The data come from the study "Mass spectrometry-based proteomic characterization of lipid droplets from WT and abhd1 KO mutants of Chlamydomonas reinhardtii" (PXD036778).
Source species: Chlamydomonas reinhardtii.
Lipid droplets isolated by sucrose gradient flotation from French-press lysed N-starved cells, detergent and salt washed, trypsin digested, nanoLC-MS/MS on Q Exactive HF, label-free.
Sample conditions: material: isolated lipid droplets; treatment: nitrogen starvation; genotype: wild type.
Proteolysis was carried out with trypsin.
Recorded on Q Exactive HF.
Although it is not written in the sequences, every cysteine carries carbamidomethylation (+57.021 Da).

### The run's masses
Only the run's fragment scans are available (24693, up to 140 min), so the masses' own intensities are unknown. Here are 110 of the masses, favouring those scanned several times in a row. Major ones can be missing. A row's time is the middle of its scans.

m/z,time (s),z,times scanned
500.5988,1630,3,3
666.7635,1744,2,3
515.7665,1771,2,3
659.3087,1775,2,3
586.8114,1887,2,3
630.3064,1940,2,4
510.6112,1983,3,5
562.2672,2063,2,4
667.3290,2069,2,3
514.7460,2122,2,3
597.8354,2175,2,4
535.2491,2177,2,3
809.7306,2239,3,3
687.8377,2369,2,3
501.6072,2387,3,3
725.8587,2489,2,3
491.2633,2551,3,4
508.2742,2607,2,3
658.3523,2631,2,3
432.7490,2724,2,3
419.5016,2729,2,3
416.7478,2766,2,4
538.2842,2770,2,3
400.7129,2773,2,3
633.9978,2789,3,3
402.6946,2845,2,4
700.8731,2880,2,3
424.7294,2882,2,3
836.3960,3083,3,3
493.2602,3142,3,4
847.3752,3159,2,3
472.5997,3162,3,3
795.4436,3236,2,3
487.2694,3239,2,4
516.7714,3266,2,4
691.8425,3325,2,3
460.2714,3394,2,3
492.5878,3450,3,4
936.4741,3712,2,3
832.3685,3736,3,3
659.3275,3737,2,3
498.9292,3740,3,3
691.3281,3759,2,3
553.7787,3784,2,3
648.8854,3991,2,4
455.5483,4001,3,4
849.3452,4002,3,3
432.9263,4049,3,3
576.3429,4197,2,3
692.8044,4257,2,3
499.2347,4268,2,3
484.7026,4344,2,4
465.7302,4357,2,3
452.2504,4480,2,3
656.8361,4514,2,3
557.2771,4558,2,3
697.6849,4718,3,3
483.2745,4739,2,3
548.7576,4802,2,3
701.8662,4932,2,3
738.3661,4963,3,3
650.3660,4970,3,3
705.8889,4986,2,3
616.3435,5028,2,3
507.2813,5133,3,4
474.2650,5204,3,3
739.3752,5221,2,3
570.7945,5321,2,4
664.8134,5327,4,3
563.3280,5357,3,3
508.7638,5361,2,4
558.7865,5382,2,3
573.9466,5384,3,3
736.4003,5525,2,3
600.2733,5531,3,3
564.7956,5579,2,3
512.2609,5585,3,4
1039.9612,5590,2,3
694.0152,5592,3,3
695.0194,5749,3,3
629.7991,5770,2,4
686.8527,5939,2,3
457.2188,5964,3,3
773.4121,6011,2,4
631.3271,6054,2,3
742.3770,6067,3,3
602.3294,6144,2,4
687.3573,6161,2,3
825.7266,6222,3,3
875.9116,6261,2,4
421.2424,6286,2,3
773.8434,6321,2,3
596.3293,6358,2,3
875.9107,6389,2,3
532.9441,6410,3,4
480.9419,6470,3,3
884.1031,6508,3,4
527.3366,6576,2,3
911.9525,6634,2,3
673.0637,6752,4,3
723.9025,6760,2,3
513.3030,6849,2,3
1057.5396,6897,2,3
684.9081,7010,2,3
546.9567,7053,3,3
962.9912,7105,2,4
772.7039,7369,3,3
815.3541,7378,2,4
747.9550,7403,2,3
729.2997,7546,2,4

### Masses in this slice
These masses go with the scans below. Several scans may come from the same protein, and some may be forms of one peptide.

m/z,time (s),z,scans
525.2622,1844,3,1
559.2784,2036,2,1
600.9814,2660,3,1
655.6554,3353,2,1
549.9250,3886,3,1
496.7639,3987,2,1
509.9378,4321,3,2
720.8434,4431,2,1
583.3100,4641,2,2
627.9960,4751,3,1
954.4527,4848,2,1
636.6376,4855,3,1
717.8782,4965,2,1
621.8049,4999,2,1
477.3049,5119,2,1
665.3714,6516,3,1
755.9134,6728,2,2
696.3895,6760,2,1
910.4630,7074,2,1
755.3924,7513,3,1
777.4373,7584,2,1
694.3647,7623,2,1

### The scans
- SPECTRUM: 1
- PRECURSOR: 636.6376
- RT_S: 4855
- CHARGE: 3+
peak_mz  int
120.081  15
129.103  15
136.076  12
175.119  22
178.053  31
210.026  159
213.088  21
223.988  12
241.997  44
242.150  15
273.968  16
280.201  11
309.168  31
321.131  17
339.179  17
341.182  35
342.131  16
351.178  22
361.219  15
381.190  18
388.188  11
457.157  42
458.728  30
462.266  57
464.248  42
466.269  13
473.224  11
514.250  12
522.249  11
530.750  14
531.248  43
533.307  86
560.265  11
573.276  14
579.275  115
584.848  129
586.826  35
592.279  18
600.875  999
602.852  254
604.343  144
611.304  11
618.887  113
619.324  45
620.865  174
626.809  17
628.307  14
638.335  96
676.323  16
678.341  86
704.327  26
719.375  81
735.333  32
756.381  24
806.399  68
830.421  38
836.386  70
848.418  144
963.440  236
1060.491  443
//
Peak assignments:
ion	m/z
y1 +R	175.119
y3 +SV	361.219
y4 +T	462.266
y5 +A	533.307
y6 +A	604.343
y7 +D	719.375
y9 +DE	963.440
y10(2+) +P	530.750
b9	848.418
b11 +PD	1060.491
y7-H2O(2+)	351.178
y9-H2O(2+)	473.224
int GSVP	341.182
int PDE	342.131
int PDED	457.157
imm. F	120.081
Possible sequences:
- LASDAFGSVPDEDAATSVR, secure

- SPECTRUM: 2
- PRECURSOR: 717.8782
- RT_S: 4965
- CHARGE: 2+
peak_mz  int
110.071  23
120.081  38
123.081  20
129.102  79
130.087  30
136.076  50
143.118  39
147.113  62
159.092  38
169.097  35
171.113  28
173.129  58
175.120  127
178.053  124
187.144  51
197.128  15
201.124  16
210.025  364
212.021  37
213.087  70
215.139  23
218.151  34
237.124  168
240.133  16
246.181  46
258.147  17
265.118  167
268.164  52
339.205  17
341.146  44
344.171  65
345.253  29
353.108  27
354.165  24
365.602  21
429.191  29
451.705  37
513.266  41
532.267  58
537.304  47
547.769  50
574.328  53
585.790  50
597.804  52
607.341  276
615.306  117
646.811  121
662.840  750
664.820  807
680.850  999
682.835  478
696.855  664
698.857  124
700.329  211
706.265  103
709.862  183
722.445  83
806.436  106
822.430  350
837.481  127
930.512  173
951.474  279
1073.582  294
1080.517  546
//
Peak assignments:
ion	m/z
y1 +K	147.113
y2 +V	246.181
y3 +V	345.253
y6 +YTL	722.445
y7 +D	837.481
b2 +GI	171.113
b3 +P	268.164
y1-H2O	129.102
y1-NH3	130.087
y12-NH3(2+)	680.850
a2	143.118
imm. Y	136.076
Possible sequences:
- GIPDQSDYTLVVK, secure
Probably mixed in: TVREEGFGSLWR (2+), giving y1 175.120, b2 201.124, b5 615.306, y7 822.430, y8 951.474, y9 1080.517

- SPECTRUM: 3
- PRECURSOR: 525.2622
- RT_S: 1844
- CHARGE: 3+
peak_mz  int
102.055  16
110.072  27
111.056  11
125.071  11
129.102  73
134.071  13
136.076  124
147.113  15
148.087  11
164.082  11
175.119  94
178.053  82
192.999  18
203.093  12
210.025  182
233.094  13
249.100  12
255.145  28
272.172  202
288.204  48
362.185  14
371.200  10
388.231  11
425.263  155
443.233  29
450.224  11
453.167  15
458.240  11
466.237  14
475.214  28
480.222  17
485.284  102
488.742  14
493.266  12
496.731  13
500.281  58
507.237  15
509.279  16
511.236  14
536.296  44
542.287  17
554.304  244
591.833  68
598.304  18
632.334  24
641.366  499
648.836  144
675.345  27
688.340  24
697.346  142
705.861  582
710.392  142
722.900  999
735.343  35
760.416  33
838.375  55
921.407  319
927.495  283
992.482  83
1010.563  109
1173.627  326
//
Peak assignments:
ion	m/z
y1 +R	175.119
y2 +L	288.204
y3 +H	425.263
y4 +E	554.304
y6 +GV	710.392
y11(2+)	648.836
y12(2+) +N	705.861
b6	735.343
b8 +EG	921.407
y4-H2O	536.296
y12-NH3(2+)	697.346
int NTRA	443.233
int TRAE	458.240
imm. E	102.055
imm. H	110.072
imm. Y	136.076
Possible sequences:
- YNTRAEEGVEHLR, secure

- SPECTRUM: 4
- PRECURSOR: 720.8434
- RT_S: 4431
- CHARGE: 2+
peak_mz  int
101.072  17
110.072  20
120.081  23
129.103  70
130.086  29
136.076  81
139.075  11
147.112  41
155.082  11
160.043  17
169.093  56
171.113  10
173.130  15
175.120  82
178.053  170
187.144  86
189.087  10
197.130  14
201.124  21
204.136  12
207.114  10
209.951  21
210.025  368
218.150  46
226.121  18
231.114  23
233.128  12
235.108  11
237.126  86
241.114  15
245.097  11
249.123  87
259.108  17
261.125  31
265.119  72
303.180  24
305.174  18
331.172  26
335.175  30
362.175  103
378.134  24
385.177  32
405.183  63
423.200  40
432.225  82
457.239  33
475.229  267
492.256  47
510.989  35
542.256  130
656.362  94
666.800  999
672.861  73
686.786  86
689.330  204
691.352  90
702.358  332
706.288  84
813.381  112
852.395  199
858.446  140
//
Peak assignments: -
Possible sequences: unidentified

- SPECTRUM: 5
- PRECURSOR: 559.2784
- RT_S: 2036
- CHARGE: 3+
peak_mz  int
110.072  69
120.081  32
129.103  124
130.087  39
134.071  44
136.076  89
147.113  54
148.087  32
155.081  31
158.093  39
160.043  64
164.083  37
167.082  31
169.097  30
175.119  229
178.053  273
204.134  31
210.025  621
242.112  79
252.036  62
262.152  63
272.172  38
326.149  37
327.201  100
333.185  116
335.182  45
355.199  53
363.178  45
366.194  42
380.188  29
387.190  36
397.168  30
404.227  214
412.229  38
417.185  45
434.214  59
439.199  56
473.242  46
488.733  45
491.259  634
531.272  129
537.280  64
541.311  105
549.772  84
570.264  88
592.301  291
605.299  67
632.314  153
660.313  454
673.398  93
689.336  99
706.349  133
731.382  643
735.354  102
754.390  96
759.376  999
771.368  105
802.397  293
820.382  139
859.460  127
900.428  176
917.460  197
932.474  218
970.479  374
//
Peak assignments:
ion	m/z
y1 +R	175.119
y2 +S	262.152
y3 +A	333.185
y4 +A	404.227
y5 +S	491.259
y6 +T	592.301
y7 +N	706.349
y8 +N	820.382
y9 +P	917.460
b4	531.272
b5 +E	660.313
b6 +V	759.376
b6(2+)	380.188
b8 +PN	970.479
y1-NH3	158.093
y5-H2O	473.242
y9-NH3	900.428
y13-H2O(2+)	735.354
a5	632.314
a6	731.382
int PNN	326.149
Possible sequences:
- TSWREVPNNTSAASR, secure

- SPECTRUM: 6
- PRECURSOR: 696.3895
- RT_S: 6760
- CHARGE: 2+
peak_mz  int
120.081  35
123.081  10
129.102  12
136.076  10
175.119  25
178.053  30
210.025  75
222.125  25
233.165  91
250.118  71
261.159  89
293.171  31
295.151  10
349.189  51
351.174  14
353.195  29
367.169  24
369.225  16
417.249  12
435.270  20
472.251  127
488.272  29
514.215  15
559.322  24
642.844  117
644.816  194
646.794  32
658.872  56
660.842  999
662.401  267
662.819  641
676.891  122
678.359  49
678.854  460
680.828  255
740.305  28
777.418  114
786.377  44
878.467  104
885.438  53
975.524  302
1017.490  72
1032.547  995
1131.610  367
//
Peak assignments:
ion	m/z
y1 +R	175.119
y3 +FI	435.270
y6 +GAV	662.401
y7 +D	777.418
y8 +T	878.467
y9 +P	975.524
y9(2+)	488.272
y10 +G	1032.547
y11 +V	1131.610
b2 +IF	261.159
b4 +VG	417.249
a2	233.165
imm. F	120.081
Possible sequences:
- IFVGPTDGAVFIR, secure

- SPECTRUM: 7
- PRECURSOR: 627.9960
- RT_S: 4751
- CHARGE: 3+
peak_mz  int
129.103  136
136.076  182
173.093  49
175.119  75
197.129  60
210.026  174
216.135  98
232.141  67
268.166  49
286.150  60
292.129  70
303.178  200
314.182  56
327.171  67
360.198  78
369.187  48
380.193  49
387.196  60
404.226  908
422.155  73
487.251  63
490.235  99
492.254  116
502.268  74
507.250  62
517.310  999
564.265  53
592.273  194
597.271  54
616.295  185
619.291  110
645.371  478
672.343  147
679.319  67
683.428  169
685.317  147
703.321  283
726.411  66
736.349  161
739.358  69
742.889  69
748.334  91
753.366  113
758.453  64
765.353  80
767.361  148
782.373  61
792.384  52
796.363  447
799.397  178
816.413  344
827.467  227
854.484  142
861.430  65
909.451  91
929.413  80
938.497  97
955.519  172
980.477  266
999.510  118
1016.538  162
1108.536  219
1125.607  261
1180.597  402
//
Peak assignments:
ion	m/z
y6	726.411
y7 +T	827.467
y8 +Q	955.519
y10 +GL	1125.607
y13(2+) +PDF	742.889
y1-H2O	129.103
y8-NH3	938.497
b4-H2O	380.193
b6-H2O	592.273
b8-H2O	796.363
b9-H2O	909.451
b14-H2O(2+)	753.366
Possible sequences:
- QPATPDFGLQTTHEVIK, probable

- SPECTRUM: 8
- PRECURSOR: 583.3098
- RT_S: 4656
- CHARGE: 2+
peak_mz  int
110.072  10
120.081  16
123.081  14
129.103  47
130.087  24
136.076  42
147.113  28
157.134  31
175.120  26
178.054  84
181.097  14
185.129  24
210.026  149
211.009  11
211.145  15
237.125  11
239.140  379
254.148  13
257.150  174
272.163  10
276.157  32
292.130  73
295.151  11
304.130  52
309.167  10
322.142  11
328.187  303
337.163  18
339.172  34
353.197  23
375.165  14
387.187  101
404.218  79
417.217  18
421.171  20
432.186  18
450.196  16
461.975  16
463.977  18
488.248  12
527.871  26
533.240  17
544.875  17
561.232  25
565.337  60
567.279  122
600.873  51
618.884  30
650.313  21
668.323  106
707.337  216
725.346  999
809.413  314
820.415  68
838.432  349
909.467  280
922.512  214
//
Peak assignments:
ion	m/z
y1 +K	147.113
y2 +E	276.157
y3 +Q	404.218
y4 +Y	567.279
y5 +T	668.323
y6 +G	725.346
y7 +I	838.432
y8 +A	909.467
b2 +[Acetyl]-TI	257.150
b3 +A	328.187
y1-H2O	129.103
y1-NH3	130.087
y3-NH3	387.187
y5-H2O	650.313
y6-H2O	707.337
y7-H2O	820.415
b2-H2O	239.140
int IA-CO	157.134
int IA	185.129
int IGT-H2O	254.148
int IGT	272.163
int YQ	292.130
int GTY-H2O	304.130
int GTY	322.142
int YQE	421.171
int GTYQ	450.196
imm. Y	136.076
Possible sequences:
- [Acetyl]-TIAIGTYQEK, secure

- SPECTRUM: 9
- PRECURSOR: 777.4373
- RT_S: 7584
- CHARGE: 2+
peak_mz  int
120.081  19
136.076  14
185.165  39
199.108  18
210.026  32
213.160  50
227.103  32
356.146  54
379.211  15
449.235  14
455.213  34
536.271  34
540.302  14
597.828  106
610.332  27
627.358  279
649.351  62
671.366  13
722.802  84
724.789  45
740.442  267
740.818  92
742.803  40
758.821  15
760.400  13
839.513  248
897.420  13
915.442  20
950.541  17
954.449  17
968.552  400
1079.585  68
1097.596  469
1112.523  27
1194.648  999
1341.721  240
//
Peak assignments:
ion	m/z
y6	627.358
y7 +L	740.442
y8 +V	839.513
y9 +E	968.552
y10 +E	1097.596
y11 +P	1194.648
y11(2+)	597.828
y12 +F	1341.721
y12(2+)	671.366
b2 +LV	213.160
y6-NH3	610.332
y9-H2O	950.541
y10-H2O	1079.585
y10-H2O(2+)	540.302
a2	185.165
int PE-CO	199.108
int PE	227.103
int PEE	356.146
int PEEV	455.213
imm. F	120.081
Possible sequences:
- LVFPEEVLPRGNAL, secure

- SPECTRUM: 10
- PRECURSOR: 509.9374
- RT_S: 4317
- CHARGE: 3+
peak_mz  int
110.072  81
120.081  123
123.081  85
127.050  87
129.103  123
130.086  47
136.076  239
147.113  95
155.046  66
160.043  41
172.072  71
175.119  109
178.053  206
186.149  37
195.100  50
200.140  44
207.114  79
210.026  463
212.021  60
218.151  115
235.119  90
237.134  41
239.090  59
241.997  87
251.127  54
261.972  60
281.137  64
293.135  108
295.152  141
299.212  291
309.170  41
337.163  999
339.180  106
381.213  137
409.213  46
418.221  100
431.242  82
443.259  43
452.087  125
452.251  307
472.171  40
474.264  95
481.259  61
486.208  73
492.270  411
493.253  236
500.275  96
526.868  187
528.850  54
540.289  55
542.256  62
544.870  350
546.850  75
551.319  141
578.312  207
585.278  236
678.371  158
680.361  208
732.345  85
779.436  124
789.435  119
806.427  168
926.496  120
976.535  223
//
Peak assignments:
ion	m/z
y1 +K	147.113
y2 +A	218.151
y3 +Y	381.213
y4 +A	452.251
y5 +V	551.319
y6 +E	680.361
y7 +V	779.436
y8 +F	926.496
b2 +GN	172.072
y1-H2O	129.103
y1-NH3	130.086
y2-H2O	200.140
b2-NH3	155.046
b5-NH3	486.208
b6-NH3	585.278
b7-NH3	732.345
int PPHV	431.242
int PHVF	481.259
int PPHVF	578.312
imm. H	110.072
imm. F	120.081
imm. Y	136.076
Possible sequences:
- GNPPHVFVEVAYAK, secure

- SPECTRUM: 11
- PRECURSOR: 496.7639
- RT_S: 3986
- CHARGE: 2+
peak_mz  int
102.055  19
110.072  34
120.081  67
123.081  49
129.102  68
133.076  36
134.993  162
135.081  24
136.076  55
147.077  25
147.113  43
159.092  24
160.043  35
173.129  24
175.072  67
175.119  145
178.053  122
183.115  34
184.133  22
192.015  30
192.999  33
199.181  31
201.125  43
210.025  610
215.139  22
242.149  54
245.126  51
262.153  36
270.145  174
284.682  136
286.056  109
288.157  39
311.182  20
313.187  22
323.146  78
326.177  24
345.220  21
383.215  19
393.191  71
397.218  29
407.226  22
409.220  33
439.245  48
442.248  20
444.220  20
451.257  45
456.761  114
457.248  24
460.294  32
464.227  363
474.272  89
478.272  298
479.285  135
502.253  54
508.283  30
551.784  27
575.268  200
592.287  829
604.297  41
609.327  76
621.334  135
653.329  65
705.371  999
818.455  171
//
Peak assignments:
ion	m/z
y1 +R	175.119
y2 +S	262.153
y3 +M	393.191
y4 +A	464.227
y5 +Q	592.287
y6 +L	705.371
y7 +L	818.455
b2 +SS	175.072
b3 +L	288.157
y2-NH3	245.126
b3-H2O	270.145
a2	147.077
int SL-CO	173.129
int SL	201.125
int LQ	242.149
int LQA	313.187
Possible sequences:
- SSLLQAMSR, secure

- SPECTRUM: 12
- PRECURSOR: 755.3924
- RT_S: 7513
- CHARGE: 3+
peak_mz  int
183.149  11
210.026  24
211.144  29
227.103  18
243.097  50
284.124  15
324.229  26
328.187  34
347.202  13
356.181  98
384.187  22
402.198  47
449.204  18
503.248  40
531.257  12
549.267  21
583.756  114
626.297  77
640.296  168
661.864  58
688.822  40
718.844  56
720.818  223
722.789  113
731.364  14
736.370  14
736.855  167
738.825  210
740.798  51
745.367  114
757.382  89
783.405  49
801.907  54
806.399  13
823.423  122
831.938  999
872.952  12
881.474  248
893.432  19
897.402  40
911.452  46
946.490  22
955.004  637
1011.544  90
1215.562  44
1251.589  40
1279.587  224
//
Peak assignments:
ion	m/z
y3 +ATR	347.202
y8	911.452
y12(2+)	661.864
y14(2+) +NE	783.405
y15(2+) +P	831.938
y16(2+) +V	881.474
y17(2+) +F	955.004
y18(2+) +I	1011.544
b2 +[Acetyl]-AE	243.097
b3 +I	356.181
b4 +F	503.248
y7-NH3	757.382
y15-NH3(2+)	823.423
y16-NH3(2+)	872.952
y17-NH3(2+)	946.490
a3	328.187
Possible sequences:
- [Acetyl]-AEIFVPNEAALRHNLAEATR, probable

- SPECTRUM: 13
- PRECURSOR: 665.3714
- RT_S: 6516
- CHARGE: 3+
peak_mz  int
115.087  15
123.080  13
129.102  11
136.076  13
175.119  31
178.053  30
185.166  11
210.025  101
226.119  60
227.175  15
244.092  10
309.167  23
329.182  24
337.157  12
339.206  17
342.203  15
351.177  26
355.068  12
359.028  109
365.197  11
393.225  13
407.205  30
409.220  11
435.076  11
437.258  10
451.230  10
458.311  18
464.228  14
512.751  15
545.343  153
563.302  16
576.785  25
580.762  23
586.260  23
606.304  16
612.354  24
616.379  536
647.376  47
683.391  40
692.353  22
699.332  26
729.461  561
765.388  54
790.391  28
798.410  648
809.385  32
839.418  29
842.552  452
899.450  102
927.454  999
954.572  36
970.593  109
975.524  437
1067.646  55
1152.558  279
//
Peak assignments:
ion	m/z
y1 +R	175.119
y4 +GIL	458.311
y5 +S	545.343
y6 +A	616.379
y7 +I	729.461
y8 +L	842.552
y9 +Q	970.593
y10 +P	1067.646
b6	612.354
b7 +A	683.391
b8 +D	798.410
b9 +E	927.454
b9(2+)	464.228
b10(2+) +P	512.751
b11 +Q	1152.558
b11(2+)	576.785
a2	185.166
int PQ	226.119
int LI	227.175
int IASG	329.182
int PQL	339.206
Possible sequences:
- VLDRGAADEPQLIASGILR, secure

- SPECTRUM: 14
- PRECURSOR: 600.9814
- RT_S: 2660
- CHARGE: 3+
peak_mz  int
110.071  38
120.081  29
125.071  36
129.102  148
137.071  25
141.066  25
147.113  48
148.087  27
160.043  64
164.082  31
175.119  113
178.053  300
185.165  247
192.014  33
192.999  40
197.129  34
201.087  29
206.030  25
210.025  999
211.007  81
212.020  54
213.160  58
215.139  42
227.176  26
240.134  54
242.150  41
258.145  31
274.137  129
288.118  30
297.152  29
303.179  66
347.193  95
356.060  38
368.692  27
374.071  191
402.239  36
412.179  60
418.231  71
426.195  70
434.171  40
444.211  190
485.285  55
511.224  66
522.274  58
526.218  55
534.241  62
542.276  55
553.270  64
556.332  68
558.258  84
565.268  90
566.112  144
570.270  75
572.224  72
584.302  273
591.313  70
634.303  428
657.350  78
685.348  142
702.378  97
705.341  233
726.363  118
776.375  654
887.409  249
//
Peak assignments:
ion	m/z
y1 +K	147.113
y3 +AE	347.193
y4 +A	418.231
y5(2+) +E	274.137
y6 +S	634.303
y7 +A	705.341
y8 +A	776.375
b2 +VI	213.160
y1-H2O	129.102
y2-H2O	258.145
y9-NH3	887.409
y9-NH3(2+)	444.211
a2	185.165
int ASE	288.118
Possible sequences:
- VIGEKEQLQAASEAAEK, secure

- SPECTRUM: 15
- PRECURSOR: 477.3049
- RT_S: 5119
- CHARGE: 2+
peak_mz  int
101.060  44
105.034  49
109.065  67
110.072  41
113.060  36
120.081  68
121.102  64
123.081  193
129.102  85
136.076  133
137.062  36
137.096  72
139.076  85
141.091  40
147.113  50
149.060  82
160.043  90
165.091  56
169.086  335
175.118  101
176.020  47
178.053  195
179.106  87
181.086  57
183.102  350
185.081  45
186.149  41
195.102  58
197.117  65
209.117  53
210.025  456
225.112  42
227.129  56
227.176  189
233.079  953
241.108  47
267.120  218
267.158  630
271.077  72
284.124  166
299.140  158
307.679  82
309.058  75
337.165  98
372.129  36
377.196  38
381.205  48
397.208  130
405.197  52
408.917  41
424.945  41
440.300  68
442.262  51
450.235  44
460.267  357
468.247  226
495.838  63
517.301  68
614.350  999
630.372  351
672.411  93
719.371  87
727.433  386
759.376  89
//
Peak assignments:
ion	m/z
y1 +R	175.118
y3 +WR	517.301
y4 +P	614.350
y4(2+)	307.679
y5 +L	727.433
b2 +LL	227.176
Possible sequences:
- LLLPWRR, probable

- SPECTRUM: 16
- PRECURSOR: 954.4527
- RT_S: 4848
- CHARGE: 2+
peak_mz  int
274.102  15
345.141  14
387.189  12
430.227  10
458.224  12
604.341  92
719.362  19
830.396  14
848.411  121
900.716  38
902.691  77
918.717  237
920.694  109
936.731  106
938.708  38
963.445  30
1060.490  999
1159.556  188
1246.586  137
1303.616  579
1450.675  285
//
The same neutral mass as scan 1, at another charge and at about the same time. Recurring here: that scan's b9, b11, y6, y7 and y9.
Peak assignments:
ion	m/z
y6	604.341
y7 +D	719.362
y9 +DE	963.445
y11 +VP	1159.556
y12 +S	1246.586
y13 +G	1303.616
y14 +F	1450.675
b4	387.189
b5 +A	458.224
b9	848.411
b11 +PD	1060.490
b9-H2O	830.396
a5	430.227
int ASD	274.102
int ASDA	345.141
Possible sequences:
- LASDAFGSVPDEDAATSVR, secure

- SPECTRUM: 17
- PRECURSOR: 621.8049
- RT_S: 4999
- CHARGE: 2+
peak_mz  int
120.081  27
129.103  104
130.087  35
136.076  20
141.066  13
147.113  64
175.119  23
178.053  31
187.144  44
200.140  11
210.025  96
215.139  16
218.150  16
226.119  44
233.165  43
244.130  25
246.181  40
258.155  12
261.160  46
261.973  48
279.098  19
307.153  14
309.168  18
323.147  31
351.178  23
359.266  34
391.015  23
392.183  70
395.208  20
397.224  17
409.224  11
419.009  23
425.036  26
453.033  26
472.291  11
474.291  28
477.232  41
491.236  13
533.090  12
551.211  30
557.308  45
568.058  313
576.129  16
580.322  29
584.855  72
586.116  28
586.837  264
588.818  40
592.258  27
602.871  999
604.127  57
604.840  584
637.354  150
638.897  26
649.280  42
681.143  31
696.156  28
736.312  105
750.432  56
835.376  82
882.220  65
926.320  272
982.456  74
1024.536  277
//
Peak assignments:
ion	m/z
y1 +K	147.113
y2 +A	218.150
y5 +GSD	477.232
y6 +N[Deamidated]	592.258
y7 +G	649.280
y8 +S	736.312
y9 +V	835.376
y10 +F	982.456
b2 +FL	261.160
y1-H2O	129.103
y1-NH3	130.087
y2-H2O	200.140
a2	233.165
imm. F	120.081
Possible sequences:
- FLFVSGN[Deamidated]GSDAK, probable

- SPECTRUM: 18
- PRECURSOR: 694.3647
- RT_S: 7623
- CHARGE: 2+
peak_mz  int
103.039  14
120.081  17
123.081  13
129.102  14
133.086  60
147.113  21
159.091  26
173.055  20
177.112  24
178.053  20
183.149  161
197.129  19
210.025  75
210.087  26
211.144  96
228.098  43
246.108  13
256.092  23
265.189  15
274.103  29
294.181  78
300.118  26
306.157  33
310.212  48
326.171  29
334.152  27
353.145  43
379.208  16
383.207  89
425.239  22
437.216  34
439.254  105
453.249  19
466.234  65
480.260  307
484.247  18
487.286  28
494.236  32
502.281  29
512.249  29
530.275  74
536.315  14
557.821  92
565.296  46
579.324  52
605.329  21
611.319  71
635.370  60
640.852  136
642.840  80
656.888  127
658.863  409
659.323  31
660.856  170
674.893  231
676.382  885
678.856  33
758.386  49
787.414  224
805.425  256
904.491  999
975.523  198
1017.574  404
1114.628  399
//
Peak assignments:
ion	m/z
y1 +K	147.113
y2 +F	294.181
y3 +W	480.260
y4 +V	579.324
y5 +P	676.382
y6 +E	805.425
y7 +V	904.491
y8 +I	1017.574
y9 +P	1114.628
y9(2+)	557.821
b2 +N[Deamidated]G	173.055
b3 +T	274.103
y1-H2O	129.102
y6-H2O	787.414
b3-H2O	256.092
b4-H2O	353.145
b6-H2O	565.296
a3	246.108
int PI-CO	183.149
int PV	197.129
int PI	211.144
int PIV	310.212
int VEP	326.171
int WF	334.152
int PVW	383.207
int VEPV	425.239
int PIVE	439.254
int EPVW	512.249
int PVWF	530.275
imm. F	120.081
imm. W	159.091
Possible sequences:
- N[Deamidated]GTPIVEPVWFK, secure

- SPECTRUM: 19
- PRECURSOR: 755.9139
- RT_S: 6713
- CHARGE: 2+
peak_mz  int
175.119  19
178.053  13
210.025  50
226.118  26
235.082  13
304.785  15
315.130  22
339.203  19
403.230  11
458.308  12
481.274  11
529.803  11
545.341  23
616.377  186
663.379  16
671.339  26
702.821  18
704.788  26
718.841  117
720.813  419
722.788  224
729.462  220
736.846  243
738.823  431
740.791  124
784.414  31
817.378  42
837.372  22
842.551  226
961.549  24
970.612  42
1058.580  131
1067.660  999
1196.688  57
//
Against scan 13, this peptide measures about 483.28 Da lighter. The peaks in common include that scan's y1, y4, y5, y6, y7, y8, y9 and y10. Moved by the same mass: scan 13's b8 to 315.130 (b4 here).
Peak assignments:
ion	m/z
y1 +R	175.119
y4 +GIL	458.308
y5 +S	545.341
y6 +A	616.377
y7 +I	729.462
y8 +L	842.551
y9 +Q	970.612
y10 +P	1067.660
y11 +E	1196.688
b4	315.130
int PQ	226.118
int PQL	339.203
Possible sequences:
- GAADEPQLIASGILR, secure

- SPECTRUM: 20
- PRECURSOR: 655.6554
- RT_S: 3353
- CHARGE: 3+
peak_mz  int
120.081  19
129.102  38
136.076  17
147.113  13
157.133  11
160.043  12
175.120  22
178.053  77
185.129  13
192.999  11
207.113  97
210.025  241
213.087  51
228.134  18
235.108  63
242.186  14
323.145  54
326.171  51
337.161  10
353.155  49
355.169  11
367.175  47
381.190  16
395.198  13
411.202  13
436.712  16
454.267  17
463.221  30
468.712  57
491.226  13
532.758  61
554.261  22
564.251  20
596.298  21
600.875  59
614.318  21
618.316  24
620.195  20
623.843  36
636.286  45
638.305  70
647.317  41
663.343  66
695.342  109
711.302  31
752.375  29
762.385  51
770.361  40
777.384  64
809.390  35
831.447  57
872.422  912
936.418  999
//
Peak assignments:
ion	m/z
y1 +R	175.120
y6	711.302
y8 +PQ	936.418
y8(2+)	468.712
y9(2+) +K	532.758
y12(2+) +PDL	695.342
y13(2+) +N	752.375
y14(2+) +N	809.390
b2 +SF	235.108
y8-CH4SO	872.422
y8-CH4SO(2+)	436.712
y11-NH3(2+)	638.305
y12-CH4SO(2+)	663.343
y14-CH4SO(2+)	777.384
b7-H2O	770.361
a2	207.113
int PD	213.087
int LN	228.134
int LK	242.186
int PDL	326.171
int PDLK	454.267
imm. F	120.081
Possible sequences:
- SFLNNPDLKPQM[Oxidation]NSSTR, secure

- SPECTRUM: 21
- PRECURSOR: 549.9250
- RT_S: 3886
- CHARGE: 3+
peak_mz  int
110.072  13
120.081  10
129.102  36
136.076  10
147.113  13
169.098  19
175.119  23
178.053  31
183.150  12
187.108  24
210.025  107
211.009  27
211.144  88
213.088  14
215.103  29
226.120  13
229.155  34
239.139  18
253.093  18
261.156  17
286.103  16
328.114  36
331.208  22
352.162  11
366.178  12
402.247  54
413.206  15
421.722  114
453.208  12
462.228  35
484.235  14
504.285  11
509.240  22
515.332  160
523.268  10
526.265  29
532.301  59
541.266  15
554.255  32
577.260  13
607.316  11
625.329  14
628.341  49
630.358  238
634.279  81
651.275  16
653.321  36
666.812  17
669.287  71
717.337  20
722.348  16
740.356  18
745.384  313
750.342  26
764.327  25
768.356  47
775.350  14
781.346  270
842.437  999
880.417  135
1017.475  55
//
Peak assignments:
ion	m/z
y1 +K	147.113
y2 +N	261.156
y4 +NS	462.228
y5 +D	577.260
y6 +G	634.279
y7 +F	781.346
y8 +V	880.417
y9 +H	1017.475
y9(2+)	509.240
y12(2+) +SLD	666.812
y13(2+) +T	717.337
b2 +VD	215.103
b7	768.356
y1-H2O	129.102
y7-NH3	764.327
b7-H2O	750.342
a2	187.108
a7	740.356
int DHV	352.162
int LDH	366.178
int SLDH	453.208
imm. H	110.072
imm. F	120.081
Possible sequences:
- VDTSLDHVFGDNSNK, secure

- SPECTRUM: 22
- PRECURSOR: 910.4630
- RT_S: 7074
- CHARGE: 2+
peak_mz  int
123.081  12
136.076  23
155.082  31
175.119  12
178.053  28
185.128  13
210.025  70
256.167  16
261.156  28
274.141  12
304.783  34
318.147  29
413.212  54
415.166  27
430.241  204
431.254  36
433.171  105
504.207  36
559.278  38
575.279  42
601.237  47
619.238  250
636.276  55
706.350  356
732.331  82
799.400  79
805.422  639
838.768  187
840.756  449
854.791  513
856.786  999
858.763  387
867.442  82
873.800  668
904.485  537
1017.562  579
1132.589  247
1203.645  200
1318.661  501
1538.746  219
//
Peak assignments:
ion	m/z
y1 +R	175.119
y4 +PAS	430.241
y5 +E	559.278
y6 +F	706.350
y7 +V	805.422
y8 +V	904.485
y9 +L	1017.562
y10 +D	1132.589
y11 +A	1203.645
y12 +D	1318.661
y14 +GY	1538.746
b2 +IA	185.128
y4-NH3	413.212
int PG	155.082
int PGYD	433.171
int PGYDA	504.207
int PGYDAD	619.238
imm. Y	136.076
Possible sequences:
- IAPGYDADLVVFEPASR, secure

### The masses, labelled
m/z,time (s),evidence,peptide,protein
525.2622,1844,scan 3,YNTRAEEGVEHLR,AAA+ ATPase domain-containing protein (A0A2K3CZG9)
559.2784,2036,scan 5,TSWREVPNNTSAASR,Uncharacterized protein (A8J8I4)
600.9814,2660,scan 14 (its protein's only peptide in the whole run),VIGEKEQLQAASEAAEK,Endoplasmic reticulum transmembrane protein (A8I3S5) (rests on one peptide)
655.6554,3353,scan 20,SFLNNPDLKPQM[Oxidation]NSSTR,AAA+ ATPase domain-containing protein (A0A2K3CZG9)
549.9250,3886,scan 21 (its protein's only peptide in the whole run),VDTSLDHVFGDNSNK,Mitochondrial NADH:ubiquinone oxidoreductase 9 kDa subunit (Q6QAY5) (rests on one peptide)
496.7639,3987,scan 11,SSLLQAMSR,Uncharacterized protein (A0A2K3CNJ8)
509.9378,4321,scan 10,GNPPHVFVEVAYAK,Uncharacterized protein (A0A2K3CNJ8)
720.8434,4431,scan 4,not assigned,-
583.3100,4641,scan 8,[Acetyl]-TIAIGTYQEK,psbD
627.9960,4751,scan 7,QPATPDFGLQTTHEVIK,Uncharacterized protein (A8J8I4)
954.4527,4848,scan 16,LASDAFGSVPDEDAATSVR,mitochondrial processing peptidase (A8J5P7)
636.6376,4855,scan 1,LASDAFGSVPDEDAATSVR,mitochondrial processing peptidase (A8J5P7)
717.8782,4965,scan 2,GIPDQSDYTLVVK,Golgi apparatus protein 1 (A0A2K3D338)
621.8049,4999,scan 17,FLFVSGN[Deamidated]GSDAK,NAD-dependent epimerase/dehydratase domain-containing protein (A8J9I9)
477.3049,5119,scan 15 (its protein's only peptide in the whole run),LLLPWRR,Plastid lipid-associated protein/fibrillin conserved domain-containing protein (A8JDD4) (rests on one peptide)
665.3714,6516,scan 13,VLDRGAADEPQLIASGILR,Uncharacterized protein (A0A2K3CNJ8)
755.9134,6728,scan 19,GAADEPQLIASGILR,Uncharacterized protein (A0A2K3CNJ8)
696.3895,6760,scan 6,IFVGPTDGAVFIR,C-CAP/cofactor C-like domain-containing protein (A0A2K3DZ21)
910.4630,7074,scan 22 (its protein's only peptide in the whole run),IAPGYDADLVVFEPASR,allantoinase (A8IWA3) (rests on one peptide)
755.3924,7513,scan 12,[Acetyl]-AEIFVPNEAALRHNLAEATR,Uncharacterized protein (A0A2K3CNJ8)
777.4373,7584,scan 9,LVFPEEVLPRGNAL,psbD
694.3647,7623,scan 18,N[Deamidated]GTPIVEPVWFK,Lhcb3

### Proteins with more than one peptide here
- Scans 3 and 20: 2 peptides of AAA+ ATPase domain-containing protein (CHLRE_13g568400v5, A0A2K3CZG9). These scans cover residues 32-44 and 235-251 of its 702 residues.
- Scans 5 and 7: 2 peptides of Uncharacterized protein (CHLRE_16g657350v5, A8J8I4). These scans cover residues 35-51 and 281-295 of its 416 residues.
- Scans 8 and 9: 2 peptides of Photosystem II D2 protein (psbD, P06007). These scans cover residues 2-11 and 339-352 of its 352 residues.
- Scans 10, 11, 12, 13 and 19: 5 peptides of Uncharacterized protein (CHLRE_18g749397v5, A0A2K3CNJ8). These scans cover residues 2-40, 126-139 and 142-150 of its 304 residues.